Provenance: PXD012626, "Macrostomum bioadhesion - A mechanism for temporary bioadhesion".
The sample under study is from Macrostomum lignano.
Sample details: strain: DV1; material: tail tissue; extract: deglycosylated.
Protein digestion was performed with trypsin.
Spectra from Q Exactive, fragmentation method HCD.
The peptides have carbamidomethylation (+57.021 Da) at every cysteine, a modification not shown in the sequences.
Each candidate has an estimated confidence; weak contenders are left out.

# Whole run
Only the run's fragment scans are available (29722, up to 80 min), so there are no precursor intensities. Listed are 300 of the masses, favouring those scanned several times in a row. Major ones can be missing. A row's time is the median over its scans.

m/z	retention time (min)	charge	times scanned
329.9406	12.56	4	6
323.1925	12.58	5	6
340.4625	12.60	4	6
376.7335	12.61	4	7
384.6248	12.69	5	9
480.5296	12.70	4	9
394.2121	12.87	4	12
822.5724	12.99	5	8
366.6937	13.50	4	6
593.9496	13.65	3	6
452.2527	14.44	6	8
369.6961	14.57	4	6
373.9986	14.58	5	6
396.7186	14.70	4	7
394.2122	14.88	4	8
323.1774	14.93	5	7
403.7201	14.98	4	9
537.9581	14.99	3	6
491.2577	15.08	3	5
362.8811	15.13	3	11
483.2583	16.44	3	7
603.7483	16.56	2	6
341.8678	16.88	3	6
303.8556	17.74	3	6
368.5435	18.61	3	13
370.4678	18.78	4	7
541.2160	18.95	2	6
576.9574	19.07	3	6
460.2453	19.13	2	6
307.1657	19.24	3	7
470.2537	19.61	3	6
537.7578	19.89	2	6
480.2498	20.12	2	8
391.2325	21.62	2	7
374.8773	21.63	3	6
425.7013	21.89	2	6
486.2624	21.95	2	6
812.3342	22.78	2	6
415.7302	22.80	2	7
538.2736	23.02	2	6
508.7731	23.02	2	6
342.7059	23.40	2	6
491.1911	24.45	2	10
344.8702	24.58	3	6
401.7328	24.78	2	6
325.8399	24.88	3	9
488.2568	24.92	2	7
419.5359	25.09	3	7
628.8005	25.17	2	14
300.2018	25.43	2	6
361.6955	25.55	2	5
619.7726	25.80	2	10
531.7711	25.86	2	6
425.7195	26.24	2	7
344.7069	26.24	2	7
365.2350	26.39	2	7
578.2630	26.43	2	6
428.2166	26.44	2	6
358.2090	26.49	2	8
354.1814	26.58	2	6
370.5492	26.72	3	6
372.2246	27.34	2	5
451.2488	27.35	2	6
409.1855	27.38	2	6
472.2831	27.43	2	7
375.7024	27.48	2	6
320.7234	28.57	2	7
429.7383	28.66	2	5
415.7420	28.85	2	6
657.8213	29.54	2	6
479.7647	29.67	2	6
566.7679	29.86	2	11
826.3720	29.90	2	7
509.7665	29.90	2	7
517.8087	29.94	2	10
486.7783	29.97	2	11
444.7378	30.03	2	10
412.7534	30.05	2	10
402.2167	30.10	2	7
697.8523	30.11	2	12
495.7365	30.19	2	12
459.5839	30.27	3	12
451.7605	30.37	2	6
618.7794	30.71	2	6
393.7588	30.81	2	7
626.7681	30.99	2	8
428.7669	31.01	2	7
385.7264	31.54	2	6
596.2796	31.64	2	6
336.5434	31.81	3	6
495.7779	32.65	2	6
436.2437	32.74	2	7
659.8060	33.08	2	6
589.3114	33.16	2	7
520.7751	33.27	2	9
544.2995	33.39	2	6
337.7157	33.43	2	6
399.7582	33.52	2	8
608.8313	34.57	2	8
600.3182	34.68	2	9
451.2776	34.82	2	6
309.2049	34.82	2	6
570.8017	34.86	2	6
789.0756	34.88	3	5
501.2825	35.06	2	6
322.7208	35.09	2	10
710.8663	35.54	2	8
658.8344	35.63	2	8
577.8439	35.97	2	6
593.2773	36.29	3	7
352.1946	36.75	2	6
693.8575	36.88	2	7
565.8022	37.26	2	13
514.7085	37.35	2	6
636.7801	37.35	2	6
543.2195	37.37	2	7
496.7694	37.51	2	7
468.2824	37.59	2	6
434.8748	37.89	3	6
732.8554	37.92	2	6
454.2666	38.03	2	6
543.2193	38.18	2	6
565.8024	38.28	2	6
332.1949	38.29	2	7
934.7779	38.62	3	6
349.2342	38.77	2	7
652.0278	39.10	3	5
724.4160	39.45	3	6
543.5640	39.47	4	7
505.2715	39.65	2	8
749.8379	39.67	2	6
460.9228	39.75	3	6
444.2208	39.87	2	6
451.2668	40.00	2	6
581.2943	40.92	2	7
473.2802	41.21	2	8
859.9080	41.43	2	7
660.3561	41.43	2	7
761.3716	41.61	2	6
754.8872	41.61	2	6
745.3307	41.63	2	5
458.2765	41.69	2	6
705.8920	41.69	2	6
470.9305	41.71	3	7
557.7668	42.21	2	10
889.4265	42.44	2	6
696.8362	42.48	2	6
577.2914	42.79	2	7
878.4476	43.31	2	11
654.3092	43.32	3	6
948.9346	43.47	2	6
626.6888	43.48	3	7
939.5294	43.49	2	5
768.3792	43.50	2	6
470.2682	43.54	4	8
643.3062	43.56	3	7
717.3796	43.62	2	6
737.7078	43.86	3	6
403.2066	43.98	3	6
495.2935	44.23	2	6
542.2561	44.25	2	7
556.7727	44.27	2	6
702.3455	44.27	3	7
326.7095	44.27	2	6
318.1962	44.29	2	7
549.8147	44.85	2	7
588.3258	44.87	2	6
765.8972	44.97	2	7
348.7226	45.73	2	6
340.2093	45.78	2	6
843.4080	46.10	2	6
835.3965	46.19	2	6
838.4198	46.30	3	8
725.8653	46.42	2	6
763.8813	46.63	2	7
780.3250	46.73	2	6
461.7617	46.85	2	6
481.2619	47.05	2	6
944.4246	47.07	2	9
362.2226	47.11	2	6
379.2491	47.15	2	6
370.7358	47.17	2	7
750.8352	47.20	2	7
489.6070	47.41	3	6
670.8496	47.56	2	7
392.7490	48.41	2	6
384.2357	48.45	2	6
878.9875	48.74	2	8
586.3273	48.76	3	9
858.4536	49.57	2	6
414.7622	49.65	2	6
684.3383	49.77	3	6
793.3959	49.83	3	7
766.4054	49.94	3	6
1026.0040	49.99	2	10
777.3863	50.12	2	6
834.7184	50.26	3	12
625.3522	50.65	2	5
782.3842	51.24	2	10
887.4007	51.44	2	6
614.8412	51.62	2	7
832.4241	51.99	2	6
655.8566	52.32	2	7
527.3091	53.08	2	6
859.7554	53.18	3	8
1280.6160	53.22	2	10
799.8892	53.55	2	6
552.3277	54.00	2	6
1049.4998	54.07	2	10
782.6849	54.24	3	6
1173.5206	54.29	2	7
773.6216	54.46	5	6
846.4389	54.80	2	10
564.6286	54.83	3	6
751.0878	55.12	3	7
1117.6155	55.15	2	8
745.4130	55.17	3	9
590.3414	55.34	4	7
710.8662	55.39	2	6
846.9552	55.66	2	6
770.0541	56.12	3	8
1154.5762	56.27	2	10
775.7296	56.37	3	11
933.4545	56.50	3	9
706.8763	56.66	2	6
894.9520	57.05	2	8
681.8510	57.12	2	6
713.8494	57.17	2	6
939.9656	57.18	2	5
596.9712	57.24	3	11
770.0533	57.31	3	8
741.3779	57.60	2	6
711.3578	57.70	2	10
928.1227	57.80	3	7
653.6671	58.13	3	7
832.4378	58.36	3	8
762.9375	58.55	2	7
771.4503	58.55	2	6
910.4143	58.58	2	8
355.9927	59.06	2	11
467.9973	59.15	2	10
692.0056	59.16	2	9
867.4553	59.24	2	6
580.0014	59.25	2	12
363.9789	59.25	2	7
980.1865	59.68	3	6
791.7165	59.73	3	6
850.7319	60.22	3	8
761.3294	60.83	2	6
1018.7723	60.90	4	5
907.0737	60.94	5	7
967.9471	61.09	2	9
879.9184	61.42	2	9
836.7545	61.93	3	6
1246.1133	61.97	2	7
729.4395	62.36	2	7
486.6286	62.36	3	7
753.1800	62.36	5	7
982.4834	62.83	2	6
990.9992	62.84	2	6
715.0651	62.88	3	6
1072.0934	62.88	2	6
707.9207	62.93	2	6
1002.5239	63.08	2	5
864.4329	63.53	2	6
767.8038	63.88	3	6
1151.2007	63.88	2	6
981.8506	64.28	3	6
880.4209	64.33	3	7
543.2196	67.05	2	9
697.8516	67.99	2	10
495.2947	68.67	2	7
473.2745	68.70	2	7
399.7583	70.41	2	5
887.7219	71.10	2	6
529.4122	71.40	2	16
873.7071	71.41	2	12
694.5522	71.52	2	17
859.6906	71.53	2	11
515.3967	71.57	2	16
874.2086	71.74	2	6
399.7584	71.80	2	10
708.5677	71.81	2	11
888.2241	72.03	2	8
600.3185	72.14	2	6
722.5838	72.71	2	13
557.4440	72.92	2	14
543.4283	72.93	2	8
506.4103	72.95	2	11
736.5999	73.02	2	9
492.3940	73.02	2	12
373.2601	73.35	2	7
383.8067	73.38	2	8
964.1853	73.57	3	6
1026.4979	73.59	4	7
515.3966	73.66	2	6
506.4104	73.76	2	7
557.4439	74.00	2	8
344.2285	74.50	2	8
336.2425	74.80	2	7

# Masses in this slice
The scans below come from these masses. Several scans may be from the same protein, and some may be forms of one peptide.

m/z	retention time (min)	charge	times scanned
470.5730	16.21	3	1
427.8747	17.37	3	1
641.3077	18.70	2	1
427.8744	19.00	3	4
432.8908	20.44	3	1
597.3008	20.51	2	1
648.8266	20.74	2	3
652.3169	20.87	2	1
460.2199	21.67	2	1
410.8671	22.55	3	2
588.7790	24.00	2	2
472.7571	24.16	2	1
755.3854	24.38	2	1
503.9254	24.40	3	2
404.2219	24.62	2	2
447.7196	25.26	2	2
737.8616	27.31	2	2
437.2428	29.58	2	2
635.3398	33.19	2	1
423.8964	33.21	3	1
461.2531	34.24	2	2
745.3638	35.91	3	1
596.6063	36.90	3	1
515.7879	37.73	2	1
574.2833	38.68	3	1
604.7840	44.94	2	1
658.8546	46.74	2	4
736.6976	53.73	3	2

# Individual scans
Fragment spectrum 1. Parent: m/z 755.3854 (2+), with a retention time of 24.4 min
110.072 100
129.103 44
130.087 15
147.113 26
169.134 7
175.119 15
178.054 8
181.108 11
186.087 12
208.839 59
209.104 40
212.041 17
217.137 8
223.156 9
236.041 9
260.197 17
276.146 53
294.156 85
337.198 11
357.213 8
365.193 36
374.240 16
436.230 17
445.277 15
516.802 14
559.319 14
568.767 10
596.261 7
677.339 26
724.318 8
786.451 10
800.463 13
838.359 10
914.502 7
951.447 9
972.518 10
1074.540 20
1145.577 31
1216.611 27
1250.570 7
Proposed sequence: GVHAACQNLNANLK - secure
Fragment assignments: y1+ 147.113 | y2+ 260.197 | y3+ 374.240 | y4+ 445.277 | y5+ 559.319 | y7+ 786.451 | y8+ 914.502 | y9+ 1074.540 | y10+ 1145.577 | y11+ 1216.611 | y12++ 677.339 | b3+ 294.156 | b4+ 365.193 | b5+ 436.230 | b6+ 596.261 | b7+ 724.318 | b8+ 838.359 | b9+ 951.447 | b11++ 568.767 | b12+ 1250.570 | y1-NH3+ 130.087 | y3-NH3+ 357.213 | b3-H2O+ 276.146 | a2+ 129.103 | a4+ 337.198 | int(HA-CO) 181.108 | int(NA) 186.087 | int(HA) 209.104 | imm H 110.072

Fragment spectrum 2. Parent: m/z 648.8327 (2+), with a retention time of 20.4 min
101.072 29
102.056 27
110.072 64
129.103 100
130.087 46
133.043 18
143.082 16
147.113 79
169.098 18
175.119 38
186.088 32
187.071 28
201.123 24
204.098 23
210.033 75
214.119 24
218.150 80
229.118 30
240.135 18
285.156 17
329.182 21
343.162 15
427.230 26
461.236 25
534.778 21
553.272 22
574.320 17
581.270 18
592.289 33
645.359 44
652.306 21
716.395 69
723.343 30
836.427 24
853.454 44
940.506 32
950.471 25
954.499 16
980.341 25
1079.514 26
Proposed sequence: LDNTHAALNEAK - secure
Fragment assignments: y1+ 147.113 | y2+ 218.150 | y4+ 461.236 | y5+ 574.320 | y6+ 645.359 | y7+ 716.395 | y8+ 853.454 | y8++ 427.230 | y9+ 954.499 | y10++ 534.778 | y11++ 592.289 | b2+ 229.118 | b3+ 343.162 | b5+ 581.270 | b6+ 652.306 | b7+ 723.343 | b8+ 836.427 | b9+ 950.471 | b10+ 1079.514 | y1-H2O+ 129.103 | y1-NH3+ 130.087 | y3-H2O+ 329.182 | a2+ 201.123 | a5+ 553.272 | int(AA) 143.082 | imm E 102.056 | imm H 110.072

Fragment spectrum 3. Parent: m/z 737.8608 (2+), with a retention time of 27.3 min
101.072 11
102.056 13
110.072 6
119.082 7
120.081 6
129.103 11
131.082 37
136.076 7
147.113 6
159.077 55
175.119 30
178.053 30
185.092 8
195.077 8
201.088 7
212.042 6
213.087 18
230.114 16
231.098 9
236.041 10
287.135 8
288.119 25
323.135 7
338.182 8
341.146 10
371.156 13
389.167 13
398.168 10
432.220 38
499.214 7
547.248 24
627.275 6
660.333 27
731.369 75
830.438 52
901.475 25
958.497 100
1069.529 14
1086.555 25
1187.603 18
Proposed sequence: SAETQGAVALDQER - secure
Fragment assignments: y1+ 175.119 | y3+ 432.220 | y4+ 547.248 | y5+ 660.333 | y6+ 731.369 | y7+ 830.438 | y8+ 901.475 | y9+ 958.497 | y10+ 1086.555 | y11+ 1187.603 | b2+ 159.077 | b3+ 288.119 | b4+ 389.167 | y2-NH3+ 287.135 | y10-NH3+ 1069.529 | b4-H2O+ 371.156 | b5-H2O+ 499.214 | b7-H2O+ 627.275 | a2+ 131.082 | int(AE) 201.088 | int(ET-H2O) 213.087 | int(TQ) 230.114 | int(ET) 231.098 | imm Q 101.072 | imm E 102.056

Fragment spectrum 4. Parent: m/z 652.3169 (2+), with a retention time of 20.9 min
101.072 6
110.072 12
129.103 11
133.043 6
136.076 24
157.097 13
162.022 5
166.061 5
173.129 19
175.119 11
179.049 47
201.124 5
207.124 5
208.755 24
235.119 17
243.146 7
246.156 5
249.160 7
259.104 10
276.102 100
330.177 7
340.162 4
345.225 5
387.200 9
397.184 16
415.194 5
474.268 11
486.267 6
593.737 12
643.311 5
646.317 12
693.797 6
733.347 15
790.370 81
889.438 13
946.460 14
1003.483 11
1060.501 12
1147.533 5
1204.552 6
Proposed sequence: VGSGGGVGSGDEVAR - secure
Fragment assignments: y1+ 175.119 | y2+ 246.156 | y3+ 345.225 | y4+ 474.268 | y6+ 646.317 | y7+ 733.347 | y8+ 790.370 | y9+ 889.438 | y10+ 946.460 | y11+ 1003.483 | y12+ 1060.501 | y13+ 1147.533 | y14+ 1204.552 | b2+ 157.097 | b6+ 415.194 | b5-H2O+ 340.162 | b6-H2O+ 397.184 | a2+ 129.103 | a6+ 387.200 | p-H2O++ 643.311 | int(GSGG) 259.104

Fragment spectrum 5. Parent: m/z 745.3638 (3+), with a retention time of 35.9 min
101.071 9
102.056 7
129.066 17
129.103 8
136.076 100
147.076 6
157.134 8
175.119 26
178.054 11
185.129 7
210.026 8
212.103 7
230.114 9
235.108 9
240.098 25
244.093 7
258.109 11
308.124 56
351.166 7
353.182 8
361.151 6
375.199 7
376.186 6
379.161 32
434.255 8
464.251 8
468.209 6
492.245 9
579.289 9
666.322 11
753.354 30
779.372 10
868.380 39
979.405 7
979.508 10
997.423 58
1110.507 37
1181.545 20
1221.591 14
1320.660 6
Proposed sequence: EQLDQATQVNQSLTEDMKR - probable
Fragment assignments: y1+ 175.119 | y3+ 434.255 | y6+ 779.372 | y10+ 1221.591 | y11+ 1320.660 | b2+ 258.109 | b2-H2O+ 240.098 | b3-H2O+ 353.182 | b4-H2O+ 468.209 | b10-NH3+ 1110.507 | a1+ 102.056 | a2+ 230.114 | imm Q 101.071
Probably co-isolated: SGYALEDSSGFAER [z=2] - b3+ 308.124 | y3+ 375.199 | b4+ 379.161 | b5+ 492.245 | y5+ 579.289 | y6+ 666.322 | y7+ 753.354 | y8+ 868.380 | y9+ 997.423 | y11+ 1181.545

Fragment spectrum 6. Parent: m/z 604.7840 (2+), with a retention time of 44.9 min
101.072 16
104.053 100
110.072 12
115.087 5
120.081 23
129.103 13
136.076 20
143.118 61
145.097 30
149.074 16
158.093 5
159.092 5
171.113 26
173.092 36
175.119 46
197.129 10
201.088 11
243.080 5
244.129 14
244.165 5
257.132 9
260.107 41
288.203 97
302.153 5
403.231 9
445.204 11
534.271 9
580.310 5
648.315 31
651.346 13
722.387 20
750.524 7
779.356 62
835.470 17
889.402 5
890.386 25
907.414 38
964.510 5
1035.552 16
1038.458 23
Proposed sequence: GLMQMNMDLR - secure
Fragment assignments: y1+ 175.119 | y2+ 288.203 | y3+ 403.231 | y4+ 534.271 | y5+ 648.315 | y6+ 779.356 | y7+ 907.414 | y8+ 1038.458 | b2+ 171.113 | b3+ 302.153 | y1-NH3+ 158.093 | y7-H2O+ 889.402 | y7-NH3+ 890.386 | y7-H2O++ 445.204 | a2+ 143.118 | int(MQ) 260.107 | imm Q 101.072 | imm M 104.053

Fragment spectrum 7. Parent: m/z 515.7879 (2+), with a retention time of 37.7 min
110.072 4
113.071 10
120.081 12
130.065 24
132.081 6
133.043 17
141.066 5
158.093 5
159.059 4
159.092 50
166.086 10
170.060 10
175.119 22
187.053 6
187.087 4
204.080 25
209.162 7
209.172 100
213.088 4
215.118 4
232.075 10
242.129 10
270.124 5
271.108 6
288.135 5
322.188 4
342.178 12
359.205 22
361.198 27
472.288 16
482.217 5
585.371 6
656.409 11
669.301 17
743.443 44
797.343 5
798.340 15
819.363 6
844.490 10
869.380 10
Proposed sequence: WTSAILPSR - secure
Fragment assignments: y1+ 175.119 | y3+ 359.205 | y4+ 472.288 | y5+ 585.371 | y6+ 656.409 | y7+ 743.443 | y8+ 844.490 | b2+ 288.135 | y1-NH3+ 158.093 | y3-NH3+ 342.178 | b2-H2O+ 270.124 | imm W 159.092

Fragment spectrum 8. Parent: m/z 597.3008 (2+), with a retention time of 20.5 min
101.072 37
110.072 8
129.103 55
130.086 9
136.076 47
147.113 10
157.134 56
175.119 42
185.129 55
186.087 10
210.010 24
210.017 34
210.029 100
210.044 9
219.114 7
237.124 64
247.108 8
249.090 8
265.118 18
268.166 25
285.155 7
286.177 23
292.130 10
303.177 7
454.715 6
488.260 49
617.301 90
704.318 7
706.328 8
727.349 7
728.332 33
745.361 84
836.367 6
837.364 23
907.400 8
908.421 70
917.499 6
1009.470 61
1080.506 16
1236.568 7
Proposed sequence: LATYQEGQQR - secure
Fragment assignments: y1+ 175.119 | y2+ 303.177 | y4+ 488.260 | y5+ 617.301 | y6+ 745.361 | y7+ 908.421 | y7++ 454.715 | y8+ 1009.470 | y9+ 1080.506 | b2+ 185.129 | b3+ 286.177 | y6-H2O+ 727.349 | y6-NH3+ 728.332 | b3-H2O+ 268.166 | a2+ 157.134 | int(GQ) 186.087 | int(TY-CO) 237.124 | int(TY-H2O) 247.108 | int(TY) 265.118 | int(YQ) 292.130 | imm Q 101.072 | imm Y 136.076

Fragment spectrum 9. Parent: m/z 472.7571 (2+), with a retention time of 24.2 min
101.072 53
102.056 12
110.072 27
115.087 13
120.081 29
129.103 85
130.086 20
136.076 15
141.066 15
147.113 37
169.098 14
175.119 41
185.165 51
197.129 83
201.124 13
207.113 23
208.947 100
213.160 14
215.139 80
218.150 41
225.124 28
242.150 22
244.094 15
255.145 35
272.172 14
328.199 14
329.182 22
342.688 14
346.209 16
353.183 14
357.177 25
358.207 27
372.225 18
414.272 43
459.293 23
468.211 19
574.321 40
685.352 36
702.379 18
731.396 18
Proposed sequence: ELQDLQAK - secure
Fragment assignments: y1+ 147.113 | y2+ 218.150 | y3+ 346.209 | y4+ 459.293 | y5+ 574.321 | y6+ 702.379 | y1-H2O+ 129.103 | y1-NH3+ 130.086 | y2-NH3+ 201.124 | y3-H2O+ 328.199 | y3-NH3+ 329.182 | y6-NH3+ 685.352 | y6-H2O++ 342.688 | b2-H2O+ 225.124 | b3-H2O+ 353.183 | b4-H2O+ 468.211 | a1+ 102.056 | a2+ 215.139 | int(LQD) 357.177 | imm Q 101.072

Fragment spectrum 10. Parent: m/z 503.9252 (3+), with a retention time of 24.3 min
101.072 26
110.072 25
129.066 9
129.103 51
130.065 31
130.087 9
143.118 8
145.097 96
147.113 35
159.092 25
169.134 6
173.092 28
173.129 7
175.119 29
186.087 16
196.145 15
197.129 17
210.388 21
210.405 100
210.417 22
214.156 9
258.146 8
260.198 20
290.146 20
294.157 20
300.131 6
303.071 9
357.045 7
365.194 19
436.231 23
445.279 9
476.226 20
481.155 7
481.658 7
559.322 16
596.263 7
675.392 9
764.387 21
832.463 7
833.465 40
Same neutral mass as scan 1, at another charge and at about the same time. Recurring here: that scan's b3+, b4+, b5+, b6+, y1+, y2+, y4+ and y5+.
Proposed sequence: GVHAACQNLNANLK - secure
Fragment assignments: y1+ 147.113 | y2+ 260.198 | y4+ 445.279 | y5+ 559.322 | b3+ 294.157 | b4+ 365.194 | b5+ 436.231 | b6+ 596.263 | b9++ 476.226 | y1-NH3+ 130.087 | a2+ 129.103 | int(NAN) 300.131 | imm Q 101.072 | imm H 110.072

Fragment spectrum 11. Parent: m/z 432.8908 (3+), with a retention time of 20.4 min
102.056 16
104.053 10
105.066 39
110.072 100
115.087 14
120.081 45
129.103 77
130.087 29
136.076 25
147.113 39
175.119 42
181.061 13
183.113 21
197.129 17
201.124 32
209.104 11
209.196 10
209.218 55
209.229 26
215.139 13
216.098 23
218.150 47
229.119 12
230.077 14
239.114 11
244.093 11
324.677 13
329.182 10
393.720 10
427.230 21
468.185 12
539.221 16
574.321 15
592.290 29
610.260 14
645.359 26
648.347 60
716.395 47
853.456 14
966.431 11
Same neutral mass as scan 2, in a different charge state and at about the same time. The peaks in common include that scan's y1+, y2+, y5+, y6+, y7+, y8+, y8++ and y11++.
Proposed sequence: LDNTHAALNEAK - secure
Fragment assignments: y1+ 147.113 | y2+ 218.150 | y5+ 574.321 | y6+ 645.359 | y7+ 716.395 | y8+ 853.456 | y8++ 427.230 | y11++ 592.290 | b2+ 229.119 | y1-H2O+ 129.103 | y1-NH3+ 130.087 | y3-H2O+ 329.182 | a2+ 201.124 | int(HA) 209.104 | int(NT) 216.098 | int(DN) 230.077 | int(TH) 239.114 | int(NE) 244.093 | int(DNTH) 468.185 | imm E 102.056 | imm H 110.072

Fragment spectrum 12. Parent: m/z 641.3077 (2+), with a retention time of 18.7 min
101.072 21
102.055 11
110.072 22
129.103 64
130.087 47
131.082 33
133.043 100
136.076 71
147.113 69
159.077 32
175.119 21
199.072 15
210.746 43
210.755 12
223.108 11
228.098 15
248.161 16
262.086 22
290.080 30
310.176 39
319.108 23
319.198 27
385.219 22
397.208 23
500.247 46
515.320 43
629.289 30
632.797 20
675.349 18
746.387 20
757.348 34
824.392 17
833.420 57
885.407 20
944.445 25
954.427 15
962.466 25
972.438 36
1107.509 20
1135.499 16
Proposed sequence: RLDDEQQSYK - secure
Fragment assignments: y1+ 147.113 | y2+ 310.176 | y3+ 397.208 | b3+ 385.219 | b4+ 500.247 | b5+ 629.289 | b6+ 757.348 | b7+ 885.407 | b8+ 972.438 | b9+ 1135.499 | y1-H2O+ 129.103 | y1-NH3+ 130.087 | b8-H2O+ 954.427 | a8+ 944.445 | a9+ 1107.509 | p-NH3++ 632.797 | imm Q 101.072 | imm E 102.055 | imm Y 136.076

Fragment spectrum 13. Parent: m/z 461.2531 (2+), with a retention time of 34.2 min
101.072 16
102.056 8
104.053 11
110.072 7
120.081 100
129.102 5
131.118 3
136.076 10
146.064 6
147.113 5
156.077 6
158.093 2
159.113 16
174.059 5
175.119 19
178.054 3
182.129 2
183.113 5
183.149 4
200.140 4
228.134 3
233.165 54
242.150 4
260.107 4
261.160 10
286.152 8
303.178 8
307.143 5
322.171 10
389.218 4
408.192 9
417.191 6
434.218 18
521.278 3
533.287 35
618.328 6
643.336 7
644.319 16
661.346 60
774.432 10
Proposed sequence: FLQVMQR - secure
Fragment assignments: y1+ 175.119 | y2+ 303.178 | y3+ 434.218 | y4+ 533.287 | y5+ 661.346 | y6+ 774.432 | b2+ 261.160 | b3+ 389.218 | y1-NH3+ 158.093 | y2-NH3+ 286.152 | y3-NH3+ 417.191 | y5-NH3+ 644.319 | a2+ 233.165 | int(QV-CO) 200.140 | int(QV) 228.134 | int(LQ) 242.150 | int(MQ) 260.107 | imm Q 101.072 | imm M 104.053 | imm F 120.081

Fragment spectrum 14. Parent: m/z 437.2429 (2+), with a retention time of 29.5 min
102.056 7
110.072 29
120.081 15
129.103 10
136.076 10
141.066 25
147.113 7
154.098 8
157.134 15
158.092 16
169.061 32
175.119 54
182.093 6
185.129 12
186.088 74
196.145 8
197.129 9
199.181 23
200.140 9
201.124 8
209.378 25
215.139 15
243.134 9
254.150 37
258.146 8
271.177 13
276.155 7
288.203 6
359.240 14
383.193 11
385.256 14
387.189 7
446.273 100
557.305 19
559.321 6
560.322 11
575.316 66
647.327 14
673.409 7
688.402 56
Proposed sequence: ANLESALR - secure
Fragment assignments: y1+ 175.119 | y2+ 288.203 | y3+ 359.240 | y4+ 446.273 | y5+ 575.316 | y6+ 688.402 | b2+ 186.088 | y5-H2O+ 557.305 | b2-NH3+ 169.061 | a2+ 158.092 | a3+ 271.177 | int(AL-CO) 157.134 | int(AL) 185.129 | int(LE-CO) 215.139 | int(LE) 243.134 | imm E 102.056

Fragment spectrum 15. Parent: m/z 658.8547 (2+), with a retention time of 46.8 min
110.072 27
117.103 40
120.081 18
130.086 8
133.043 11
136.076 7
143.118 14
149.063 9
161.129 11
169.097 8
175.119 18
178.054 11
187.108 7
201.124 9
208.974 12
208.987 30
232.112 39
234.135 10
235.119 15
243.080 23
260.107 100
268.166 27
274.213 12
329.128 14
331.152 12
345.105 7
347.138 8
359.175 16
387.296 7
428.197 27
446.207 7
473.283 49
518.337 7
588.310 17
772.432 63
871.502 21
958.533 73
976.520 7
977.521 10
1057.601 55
Proposed sequence: VCVSVLADALNR - secure
Fragment assignments: y1+ 175.119 | y4+ 473.283 | y5+ 588.310 | y7+ 772.432 | y8+ 871.502 | y9+ 958.533 | y10+ 1057.601 | b2+ 260.107 | b3+ 359.175 | b4+ 446.207 | b4-H2O+ 428.197 | a2+ 232.112 | int(VS-H2O) 169.097 | int(VS) 187.108 | int(CVS-H2O) 329.128 | int(CVS) 347.138 | imm C(cam) 133.043

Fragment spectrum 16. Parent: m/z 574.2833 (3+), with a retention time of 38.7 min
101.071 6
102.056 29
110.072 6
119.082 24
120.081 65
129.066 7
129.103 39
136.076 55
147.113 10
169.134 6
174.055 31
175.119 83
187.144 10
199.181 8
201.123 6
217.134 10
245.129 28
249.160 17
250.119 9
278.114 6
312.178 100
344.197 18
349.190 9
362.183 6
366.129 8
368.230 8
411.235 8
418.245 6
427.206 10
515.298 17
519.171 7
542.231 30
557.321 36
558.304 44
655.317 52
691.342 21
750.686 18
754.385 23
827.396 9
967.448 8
Proposed sequence: KNYIGDFEVIDDHR - secure
Fragment assignments: y1+ 175.119 | y2+ 312.178 | y3+ 427.206 | y4+ 542.231 | y5+ 655.317 | y6+ 754.385 | b6+ 691.342 | b8+ 967.448 | b5-H2O+ 558.304 | int(NY-CO) 250.119 | int(NY) 278.114 | imm E 102.056 | imm H 110.072 | imm F 120.081 | imm Y 136.076

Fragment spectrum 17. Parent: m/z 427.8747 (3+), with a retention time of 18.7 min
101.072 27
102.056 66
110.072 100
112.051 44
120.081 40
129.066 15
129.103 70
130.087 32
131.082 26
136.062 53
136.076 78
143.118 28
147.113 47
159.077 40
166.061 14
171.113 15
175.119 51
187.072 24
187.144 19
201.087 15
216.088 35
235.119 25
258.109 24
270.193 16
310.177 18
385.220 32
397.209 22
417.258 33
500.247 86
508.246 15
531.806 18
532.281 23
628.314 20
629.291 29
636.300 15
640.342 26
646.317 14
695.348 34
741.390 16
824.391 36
The same neutral mass as scan 12, at another charge and at about the same time. Shared peaks include scan 12's b3+, b4+, b5+, y1+, y2+ and y3+.
Proposed sequence: RLDDEQQSYK - secure
Fragment assignments: y1+ 147.113 | y2+ 310.177 | y3+ 397.209 | b2+ 270.193 | b3+ 385.220 | b4+ 500.247 | b5+ 629.291 | y1-H2O+ 129.103 | y1-NH3+ 130.087 | y4-NH3+ 508.246 | y5-NH3+ 636.300 | imm Q 101.072 | imm E 102.056 | imm Y 136.076

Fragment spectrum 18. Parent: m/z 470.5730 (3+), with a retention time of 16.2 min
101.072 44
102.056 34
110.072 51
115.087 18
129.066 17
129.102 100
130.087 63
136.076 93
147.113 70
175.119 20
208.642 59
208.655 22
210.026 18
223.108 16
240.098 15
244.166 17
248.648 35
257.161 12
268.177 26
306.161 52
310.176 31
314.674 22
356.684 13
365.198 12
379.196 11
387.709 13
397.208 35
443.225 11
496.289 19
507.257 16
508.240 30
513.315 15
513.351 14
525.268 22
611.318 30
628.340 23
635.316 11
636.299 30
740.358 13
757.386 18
Relative to scan 17, the neutral mass is about 128.09 Da heavier. The peaks in common include scan 17's y1+, y2+ and y3+. Moved by the same mass: scan 17's b3+ to 513.315 (b4+ here), b4+ to 628.340 (b5+ here), b5+ to 757.386 (b6+ here).
Proposed sequence: KRLDDEQQSYK - secure
Fragment assignments: y1+ 147.113 | y2+ 310.176 | y3+ 397.208 | y4+ 525.268 | b4+ 513.315 | b4++ 257.161 | b5+ 628.340 | b5++ 314.674 | b6+ 757.386 | b6++ 379.196 | b7++ 443.225 | b8++ 507.257 | y1-H2O+ 129.102 | y1-NH3+ 130.087 | y4-NH3+ 508.240 | y5-H2O+ 635.316 | y5-NH3+ 636.299 | b2-NH3+ 268.177 | b4-NH3+ 496.289 | b4-NH3++ 248.648 | b5-NH3+ 611.318 | b5-NH3++ 306.161 | b6-NH3+ 740.358 | imm Q 101.072 | imm E 102.056 | imm Y 136.076

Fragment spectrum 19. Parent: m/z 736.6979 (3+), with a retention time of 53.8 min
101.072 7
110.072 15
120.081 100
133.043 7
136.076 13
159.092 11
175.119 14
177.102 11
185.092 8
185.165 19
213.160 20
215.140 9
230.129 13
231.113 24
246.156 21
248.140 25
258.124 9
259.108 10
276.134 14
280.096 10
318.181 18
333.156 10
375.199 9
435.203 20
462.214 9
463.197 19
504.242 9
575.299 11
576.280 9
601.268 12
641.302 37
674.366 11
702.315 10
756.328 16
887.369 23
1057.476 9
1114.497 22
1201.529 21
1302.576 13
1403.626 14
Proposed sequence: QFGFIVLTTSGGIMDHEEAR - secure
Fragment assignments: y1+ 175.119 | y2+ 246.156 | y3+ 375.199 | y4+ 504.242 | y5+ 641.302 | y6+ 756.328 | y7+ 887.369 | y9+ 1057.476 | y10+ 1114.497 | y11+ 1201.529 | y11++ 601.268 | y12+ 1302.576 | y13+ 1403.626 | y13++ 702.315 | b2+ 276.134 | b3+ 333.156 | b2-H2O+ 258.124 | b2-NH3+ 259.108 | b4-H2O+ 462.214 | b4-NH3+ 463.197 | b5-H2O+ 575.299 | b5-NH3+ 576.280 | b6-H2O+ 674.366 | a1+ 101.072 | a2+ 248.140 | int(IV-CO) 185.165 | int(IV) 213.160 | int(LT) 215.140 | int(GFI) 318.181 | imm H 110.072 | imm F 120.081

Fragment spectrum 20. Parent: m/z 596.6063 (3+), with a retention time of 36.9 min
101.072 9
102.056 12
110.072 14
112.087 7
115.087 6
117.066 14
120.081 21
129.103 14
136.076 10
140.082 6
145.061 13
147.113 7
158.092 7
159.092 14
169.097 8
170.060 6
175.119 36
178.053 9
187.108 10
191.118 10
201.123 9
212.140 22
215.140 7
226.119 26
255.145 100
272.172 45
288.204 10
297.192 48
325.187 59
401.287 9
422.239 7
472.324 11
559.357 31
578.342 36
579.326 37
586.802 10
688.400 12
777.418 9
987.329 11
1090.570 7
Proposed sequence: SGGDEDHSSDLESALIR - secure
Fragment assignments: y1+ 175.119 | y2+ 288.204 | y3+ 401.287 | y4+ 472.324 | y5+ 559.357 | y6+ 688.400 | y10+ 1090.570 | b2+ 145.061 | b10+ 987.329 | y1-NH3+ 158.092 | a2+ 117.066 | imm E 102.056 | imm H 110.072 | imm R-NH3 112.087

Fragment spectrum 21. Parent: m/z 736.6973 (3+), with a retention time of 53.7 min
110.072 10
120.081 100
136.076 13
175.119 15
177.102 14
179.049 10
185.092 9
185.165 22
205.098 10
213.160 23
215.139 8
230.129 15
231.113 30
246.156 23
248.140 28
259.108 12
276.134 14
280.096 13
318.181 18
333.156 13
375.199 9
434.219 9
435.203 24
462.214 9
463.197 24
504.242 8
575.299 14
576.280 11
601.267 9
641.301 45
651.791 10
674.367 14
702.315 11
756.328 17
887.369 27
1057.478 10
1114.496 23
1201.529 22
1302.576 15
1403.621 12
Same precursor as scan 19 and at about the same time. Shared peaks include scan 19's y7+, y9+, y10+, y11+, y11++, y12+, y13+ and y13++.
Proposed sequence: QFGFIVLTTSGGIMDHEEAR - secure
Fragment assignments: y1+ 175.119 | y2+ 246.156 | y3+ 375.199 | y4+ 504.242 | y5+ 641.301 | y6+ 756.328 | y7+ 887.369 | y9+ 1057.478 | y10+ 1114.496 | y11+ 1201.529 | y11++ 601.267 | y12+ 1302.576 | y12++ 651.791 | y13+ 1403.621 | y13++ 702.315 | b2+ 276.134 | b3+ 333.156 | b2-NH3+ 259.108 | b4-H2O+ 462.214 | b4-NH3+ 463.197 | b5-H2O+ 575.299 | b5-NH3+ 576.280 | b6-H2O+ 674.367 | a2+ 248.140 | int(FG-CO) 177.102 | int(IV-CO) 185.165 | int(FG) 205.098 | int(IV) 213.160 | int(LT) 215.139 | int(GFI) 318.181 | imm H 110.072 | imm F 120.081

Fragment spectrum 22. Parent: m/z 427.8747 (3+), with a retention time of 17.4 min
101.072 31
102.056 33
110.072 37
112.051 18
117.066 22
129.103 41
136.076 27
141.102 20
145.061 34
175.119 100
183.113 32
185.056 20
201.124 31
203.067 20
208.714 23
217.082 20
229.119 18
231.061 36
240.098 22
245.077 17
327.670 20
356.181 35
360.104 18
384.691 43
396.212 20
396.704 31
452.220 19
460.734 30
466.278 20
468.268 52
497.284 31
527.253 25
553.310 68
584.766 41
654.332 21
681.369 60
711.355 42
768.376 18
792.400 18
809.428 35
Proposed sequence: LDDEQQSYKR - secure
Fragment assignments: y1+ 175.119 | y3+ 466.278 | y4+ 553.310 | y5+ 681.369 | y6+ 809.428 | y8++ 527.253 | y9++ 584.766 | b2+ 229.119 | y6-NH3+ 792.400 | y6-H2O++ 396.212 | y6-NH3++ 396.704 | y7-H2O++ 460.734 | a2+ 201.124 | int(DD-CO) 203.067 | int(DE-CO) 217.082 | int(DD) 231.061 | int(DE) 245.077 | int(DDE) 360.104 | imm Q 101.072 | imm E 102.056 | imm Y 136.076

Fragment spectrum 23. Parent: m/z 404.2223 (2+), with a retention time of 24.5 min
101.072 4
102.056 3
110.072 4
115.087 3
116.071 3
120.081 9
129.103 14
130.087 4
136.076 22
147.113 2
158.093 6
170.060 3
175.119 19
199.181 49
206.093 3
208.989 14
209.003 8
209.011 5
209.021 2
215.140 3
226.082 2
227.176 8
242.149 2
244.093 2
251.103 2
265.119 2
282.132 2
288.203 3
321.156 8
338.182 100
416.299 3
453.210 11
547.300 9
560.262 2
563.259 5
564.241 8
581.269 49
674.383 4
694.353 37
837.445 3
Proposed sequence: LLDAGYR - probable
Fragment assignments: y1+ 175.119 | y2+ 338.182 | y5+ 581.269 | y6+ 694.353 | b2+ 227.176 | y1-NH3+ 158.093 | y2-NH3+ 321.156 | y5-H2O+ 563.259 | y5-NH3+ 564.241 | y5-H2O++ 282.132 | a2+ 199.181 | int(DAG) 244.093 | imm Y 136.076

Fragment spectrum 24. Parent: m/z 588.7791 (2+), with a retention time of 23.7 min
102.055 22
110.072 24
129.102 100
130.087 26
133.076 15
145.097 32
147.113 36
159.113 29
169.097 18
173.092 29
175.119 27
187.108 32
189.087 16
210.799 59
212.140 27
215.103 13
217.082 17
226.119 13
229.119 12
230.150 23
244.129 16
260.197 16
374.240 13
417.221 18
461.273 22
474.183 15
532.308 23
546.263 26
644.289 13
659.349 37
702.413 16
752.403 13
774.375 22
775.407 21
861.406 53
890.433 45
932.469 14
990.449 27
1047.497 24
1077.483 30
Proposed sequence: VSESDLENQR - secure
Fragment assignments: y1+ 175.119 | y3+ 417.221 | y4+ 546.263 | y5+ 659.349 | y6+ 774.375 | y7+ 861.406 | y8+ 990.449 | y9+ 1077.483 | b2+ 187.108 | b2-H2O+ 169.097 | a2+ 159.113 | imm E 102.055

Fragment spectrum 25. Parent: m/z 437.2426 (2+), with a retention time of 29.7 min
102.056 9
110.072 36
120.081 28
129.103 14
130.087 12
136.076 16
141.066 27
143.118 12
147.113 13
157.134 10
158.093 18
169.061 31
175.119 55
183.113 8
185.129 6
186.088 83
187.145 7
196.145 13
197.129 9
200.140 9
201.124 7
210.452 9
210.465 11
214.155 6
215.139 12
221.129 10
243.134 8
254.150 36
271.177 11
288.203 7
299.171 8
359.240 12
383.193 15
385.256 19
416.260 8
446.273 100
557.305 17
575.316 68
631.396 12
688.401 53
Same precursor as scan 14 and at about the same time. Recurring here: that scan's b2+, y1+, y2+, y3+, y4+, y5+ and y6+.
Proposed sequence: ANLESALR - secure
Fragment assignments: y1+ 175.119 | y2+ 288.203 | y3+ 359.240 | y4+ 446.273 | y5+ 575.316 | y6+ 688.401 | b2+ 186.088 | b3+ 299.171 | y5-H2O+ 557.305 | b2-NH3+ 169.061 | a2+ 158.093 | a3+ 271.177 | int(AL-CO) 157.134 | int(AL) 185.129 | int(LE-CO) 215.139 | int(LE) 243.134 | imm E 102.056

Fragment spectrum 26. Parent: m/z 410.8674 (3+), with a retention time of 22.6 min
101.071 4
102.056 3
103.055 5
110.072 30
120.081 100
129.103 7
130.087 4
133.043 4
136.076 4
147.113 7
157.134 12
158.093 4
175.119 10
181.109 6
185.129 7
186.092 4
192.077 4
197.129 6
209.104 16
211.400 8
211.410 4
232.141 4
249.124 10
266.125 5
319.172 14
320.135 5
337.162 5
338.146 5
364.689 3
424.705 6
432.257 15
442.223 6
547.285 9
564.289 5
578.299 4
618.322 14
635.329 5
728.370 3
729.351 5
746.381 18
Proposed sequence: FEAHQADLSGR - secure
Fragment assignments: y1+ 175.119 | y2+ 232.141 | y3+ 319.172 | y4+ 432.257 | y5+ 547.285 | y6+ 618.322 | y7+ 746.381 | y8++ 442.223 | y1-NH3+ 158.093 | y7-H2O+ 728.370 | y7-NH3+ 729.351 | y7-H2O++ 364.689 | a2+ 249.124 | int(AH-CO) 181.109 | int(AH) 209.104 | int(HQ) 266.125 | int(EAH-H2O) 320.135 | int(AHQ) 337.162 | int(EAH) 338.146 | imm Q 101.071 | imm E 102.056 | imm H 110.072 | imm F 120.081

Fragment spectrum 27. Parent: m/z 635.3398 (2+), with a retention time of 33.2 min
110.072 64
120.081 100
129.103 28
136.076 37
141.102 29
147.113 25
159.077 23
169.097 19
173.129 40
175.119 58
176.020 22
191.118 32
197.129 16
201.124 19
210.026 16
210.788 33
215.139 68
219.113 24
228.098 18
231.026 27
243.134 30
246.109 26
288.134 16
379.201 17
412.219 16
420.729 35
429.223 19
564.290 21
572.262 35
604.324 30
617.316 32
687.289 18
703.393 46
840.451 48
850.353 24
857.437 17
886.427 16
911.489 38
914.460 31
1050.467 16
Proposed sequence: SASLAHVNAMLR - secure
Fragment assignments: y1+ 175.119 | y5+ 604.324 | y6+ 703.393 | y7+ 840.451 | y7++ 420.729 | y8+ 911.489 | b2+ 159.077 | b3+ 246.109 | b3-H2O+ 228.098 | b5-H2O+ 412.219 | imm H 110.072

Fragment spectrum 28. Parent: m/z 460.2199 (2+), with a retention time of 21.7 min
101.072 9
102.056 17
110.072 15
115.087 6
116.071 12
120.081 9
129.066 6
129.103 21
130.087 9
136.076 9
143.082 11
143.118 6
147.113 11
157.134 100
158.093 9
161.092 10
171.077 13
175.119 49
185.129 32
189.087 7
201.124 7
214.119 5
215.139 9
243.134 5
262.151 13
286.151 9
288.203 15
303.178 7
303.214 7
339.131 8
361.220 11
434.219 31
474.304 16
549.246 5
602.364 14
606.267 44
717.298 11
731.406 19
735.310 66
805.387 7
Proposed sequence: ALEGDMQR - secure
Fragment assignments: y1+ 175.119 | y2+ 303.178 | y3+ 434.219 | y4+ 549.246 | y5+ 606.267 | y6+ 735.310 | b2+ 185.129 | y1-NH3+ 158.093 | y2-NH3+ 286.151 | y6-H2O+ 717.298 | a2+ 157.134 | int(LE-CO) 215.139 | int(LE) 243.134 | imm Q 101.072 | imm E 102.056

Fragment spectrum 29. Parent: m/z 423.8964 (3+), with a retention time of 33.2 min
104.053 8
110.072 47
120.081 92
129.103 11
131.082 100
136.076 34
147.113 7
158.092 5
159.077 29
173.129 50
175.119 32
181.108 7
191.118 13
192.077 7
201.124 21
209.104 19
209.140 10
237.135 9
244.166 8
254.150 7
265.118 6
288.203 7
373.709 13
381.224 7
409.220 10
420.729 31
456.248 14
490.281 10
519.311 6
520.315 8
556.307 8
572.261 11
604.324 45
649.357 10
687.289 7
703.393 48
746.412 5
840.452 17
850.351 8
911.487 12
Same neutral mass as scan 27, at another charge and at about the same time. Recurring here: scan 27's b2+, y1+, y5+, y6+, y7+, y7++ and y8+.
Proposed sequence: SASLAHVNAMLR - secure
Fragment assignments: y1+ 175.119 | y2+ 288.203 | y4+ 490.281 | y5+ 604.324 | y6+ 703.393 | y7+ 840.452 | y7++ 420.729 | y8+ 911.487 | y8++ 456.248 | y10++ 556.307 | b2+ 159.077 | y1-NH3+ 158.092 | a2+ 131.082 | int(SL-CO) 173.129 | int(AH-CO) 181.108 | int(SL) 201.124 | int(AH) 209.104 | int(HV-CO) 209.140 | int(HV) 237.135 | int(SLAH) 409.220 | imm M 104.053 | imm H 110.072

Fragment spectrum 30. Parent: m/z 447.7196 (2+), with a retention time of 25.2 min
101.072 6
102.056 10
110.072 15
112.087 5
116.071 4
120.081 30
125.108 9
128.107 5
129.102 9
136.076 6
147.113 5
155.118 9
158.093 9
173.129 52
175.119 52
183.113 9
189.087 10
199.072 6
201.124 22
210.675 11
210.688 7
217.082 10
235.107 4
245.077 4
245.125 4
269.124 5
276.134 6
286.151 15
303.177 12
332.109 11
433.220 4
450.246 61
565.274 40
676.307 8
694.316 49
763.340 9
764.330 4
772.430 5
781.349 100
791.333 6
Proposed sequence: LSEDFQR - secure
Fragment assignments: y1+ 175.119 | y2+ 303.177 | y3+ 450.246 | y4+ 565.274 | y5+ 694.316 | y6+ 781.349 | b2+ 201.124 | y1-NH3+ 158.093 | y2-NH3+ 286.151 | y3-NH3+ 433.220 | y5-H2O+ 676.307 | y6-H2O+ 763.340 | y6-NH3+ 764.330 | b2-H2O+ 183.113 | a2+ 173.129 | int(SE-CO) 189.087 | int(SE-H2O) 199.072 | int(SE) 217.082 | int(ED) 245.077 | int(FQ) 276.134 | int(SED) 332.109 | imm Q 101.072 | imm E 102.056 | imm R-NH3 112.087 | imm F 120.081

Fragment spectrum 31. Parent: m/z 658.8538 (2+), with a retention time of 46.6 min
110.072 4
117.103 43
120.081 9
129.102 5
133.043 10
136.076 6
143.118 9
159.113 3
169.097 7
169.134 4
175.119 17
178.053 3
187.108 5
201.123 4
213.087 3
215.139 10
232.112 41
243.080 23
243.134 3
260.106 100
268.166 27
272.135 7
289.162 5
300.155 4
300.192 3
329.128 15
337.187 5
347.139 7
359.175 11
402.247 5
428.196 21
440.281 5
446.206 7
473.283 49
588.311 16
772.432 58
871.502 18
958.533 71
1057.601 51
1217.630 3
The same precursor as scan 15 and at about the same time. The peaks in common include scan 15's b4+, y1+, y4+, y5+, y7+, y8+, y9+ and y10+.
Proposed sequence: VCVSVLADALNR - secure
Fragment assignments: y1+ 175.119 | y2+ 289.162 | y3+ 402.247 | y4+ 473.283 | y5+ 588.311 | y7+ 772.432 | y8+ 871.502 | y9+ 958.533 | y10+ 1057.601 | y11+ 1217.630 | b2+ 260.106 | b3+ 359.175 | b4+ 446.206 | y2-NH3+ 272.135 | b4-H2O+ 428.196 | a2+ 232.112 | int(VS-CO) 159.113 | int(VS-H2O) 169.097 | int(VS) 187.108 | int(LAD) 300.155 | int(SVL) 300.192 | int(CVS-H2O) 329.128 | int(CVS) 347.139 | imm C(cam) 133.043

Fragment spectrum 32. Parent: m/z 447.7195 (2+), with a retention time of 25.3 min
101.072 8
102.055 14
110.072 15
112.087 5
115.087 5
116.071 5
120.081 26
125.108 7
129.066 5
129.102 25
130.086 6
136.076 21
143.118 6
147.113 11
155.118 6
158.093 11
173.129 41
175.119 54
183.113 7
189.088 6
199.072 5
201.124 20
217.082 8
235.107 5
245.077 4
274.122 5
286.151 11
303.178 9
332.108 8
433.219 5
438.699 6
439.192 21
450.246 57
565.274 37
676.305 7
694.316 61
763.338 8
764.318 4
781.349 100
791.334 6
Same precursor as scan 30 and at about the same time. The peaks in common include that scan's b2+, y1+, y2+, y3+, y4+, y5+ and y6+.
Proposed sequence: LSEDFQR - secure
Fragment assignments: y1+ 175.119 | y2+ 303.178 | y3+ 450.246 | y4+ 565.274 | y5+ 694.316 | y6+ 781.349 | b2+ 201.124 | y1-NH3+ 158.093 | y2-NH3+ 286.151 | y3-NH3+ 433.219 | y5-H2O+ 676.305 | y6-H2O+ 763.338 | y6-NH3+ 764.318 | b2-H2O+ 183.113 | a2+ 173.129 | int(SE-CO) 189.088 | int(SE-H2O) 199.072 | int(SE) 217.082 | int(ED) 245.077 | int(SED) 332.108 | imm Q 101.072 | imm E 102.055 | imm R-NH3 112.087 | imm F 120.081

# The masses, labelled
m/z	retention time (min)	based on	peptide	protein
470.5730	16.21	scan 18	KRLDDEQQSYK	Rootletin (A0A1I8FWZ5)
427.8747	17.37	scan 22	LDDEQQSYKR	Rootletin (A0A1I8FWZ5)
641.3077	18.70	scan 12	RLDDEQQSYK	Rootletin (A0A1I8FWZ5)
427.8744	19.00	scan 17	RLDDEQQSYK	Rootletin (A0A1I8FWZ5)
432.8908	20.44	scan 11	LDNTHAALNEAK	a variant or close relative of Rootletin (A0A1I8FWZ5)
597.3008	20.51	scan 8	LATYQEGQQR	Rootletin (A0A1I8FWZ5)
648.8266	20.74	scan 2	LDNTHAALNEAK	a variant or close relative of Rootletin (A0A1I8FWZ5)
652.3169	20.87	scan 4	VGSGGGVGSGDEVAR	Rootletin (A0A1I8FWZ5)
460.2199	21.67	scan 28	ALEGDMQR	a variant or close relative of Rootletin (A0A1I8FWZ5)
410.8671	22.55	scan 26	FEAHQADLSGR	Rootletin (A0A1I8FWZ5)
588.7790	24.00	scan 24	VSESDLENQR	Rootletin (A0A1I8FWZ5)
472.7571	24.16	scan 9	ELQDLQAK	Rootletin (A0A1I8FWZ5)
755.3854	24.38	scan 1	GVHAACQNLNANLK	Rootletin (A0A1I8FWZ5)
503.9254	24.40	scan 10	GVHAACQNLNANLK	Rootletin (A0A1I8FWZ5)
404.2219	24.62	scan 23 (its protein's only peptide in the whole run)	LLDAGYR	DUF4470 domain-containing protein (A0A267FFN6) (rests on one peptide)
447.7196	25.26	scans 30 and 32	LSEDFQR	Rootletin (A0A1I8FWZ5)
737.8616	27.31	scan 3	SAETQGAVALDQER	Rootletin (A0A1I8FWZ5)
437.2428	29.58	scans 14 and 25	ANLESALR	Rootletin (A0A1I8FWZ5)
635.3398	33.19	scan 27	SASLAHVNAMLR	Rootletin (A0A1I8FWZ5)
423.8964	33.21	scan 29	SASLAHVNAMLR	Rootletin (A0A1I8FWZ5)
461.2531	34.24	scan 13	FLQVMQR	40S ribosomal protein S15a (A0A267GXZ8)
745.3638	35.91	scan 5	EQLDQATQVNQSLTEDMKR	Rootletin (A0A1I8FWZ5)
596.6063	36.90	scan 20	SGGDEDHSSDLESALIR	Rootletin (A0A1I8FWZ5)
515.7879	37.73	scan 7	WTSAILPSR	40S ribosomal protein S15a (A0A267GXZ8)
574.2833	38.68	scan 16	KNYIGDFEVIDDHR	40S ribosomal protein S15a (A0A267GXZ8)
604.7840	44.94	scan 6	GLMQMNMDLR	Rootletin (A0A1I8FWZ5)
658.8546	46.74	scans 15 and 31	VCVSVLADALNR	40S ribosomal protein S15a (A0A267GXZ8)
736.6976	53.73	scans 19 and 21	QFGFIVLTTSGGIMDHEEAR	40S ribosomal protein S15a (A0A267GXZ8)

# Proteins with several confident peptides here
- Scans 1, 2, 3, 4, 5, 6, 8, 9, 10, 11, 12, 14, 17, 18, 20, 22, 24, 25, 26, 27, 28, 29, 30 and 32: 18 peptides of Rootletin (A0A1I8FWZ5) or of its close relatives.
- Scans 7, 13, 15, 16, 19, 21 and 31: 5 peptides of 40S ribosomal protein S15a (BOX15_Mlig018373g1, A0A267GXZ8). These scans cover residues 11-22, 46-66 and 98-126 of its 139 residues.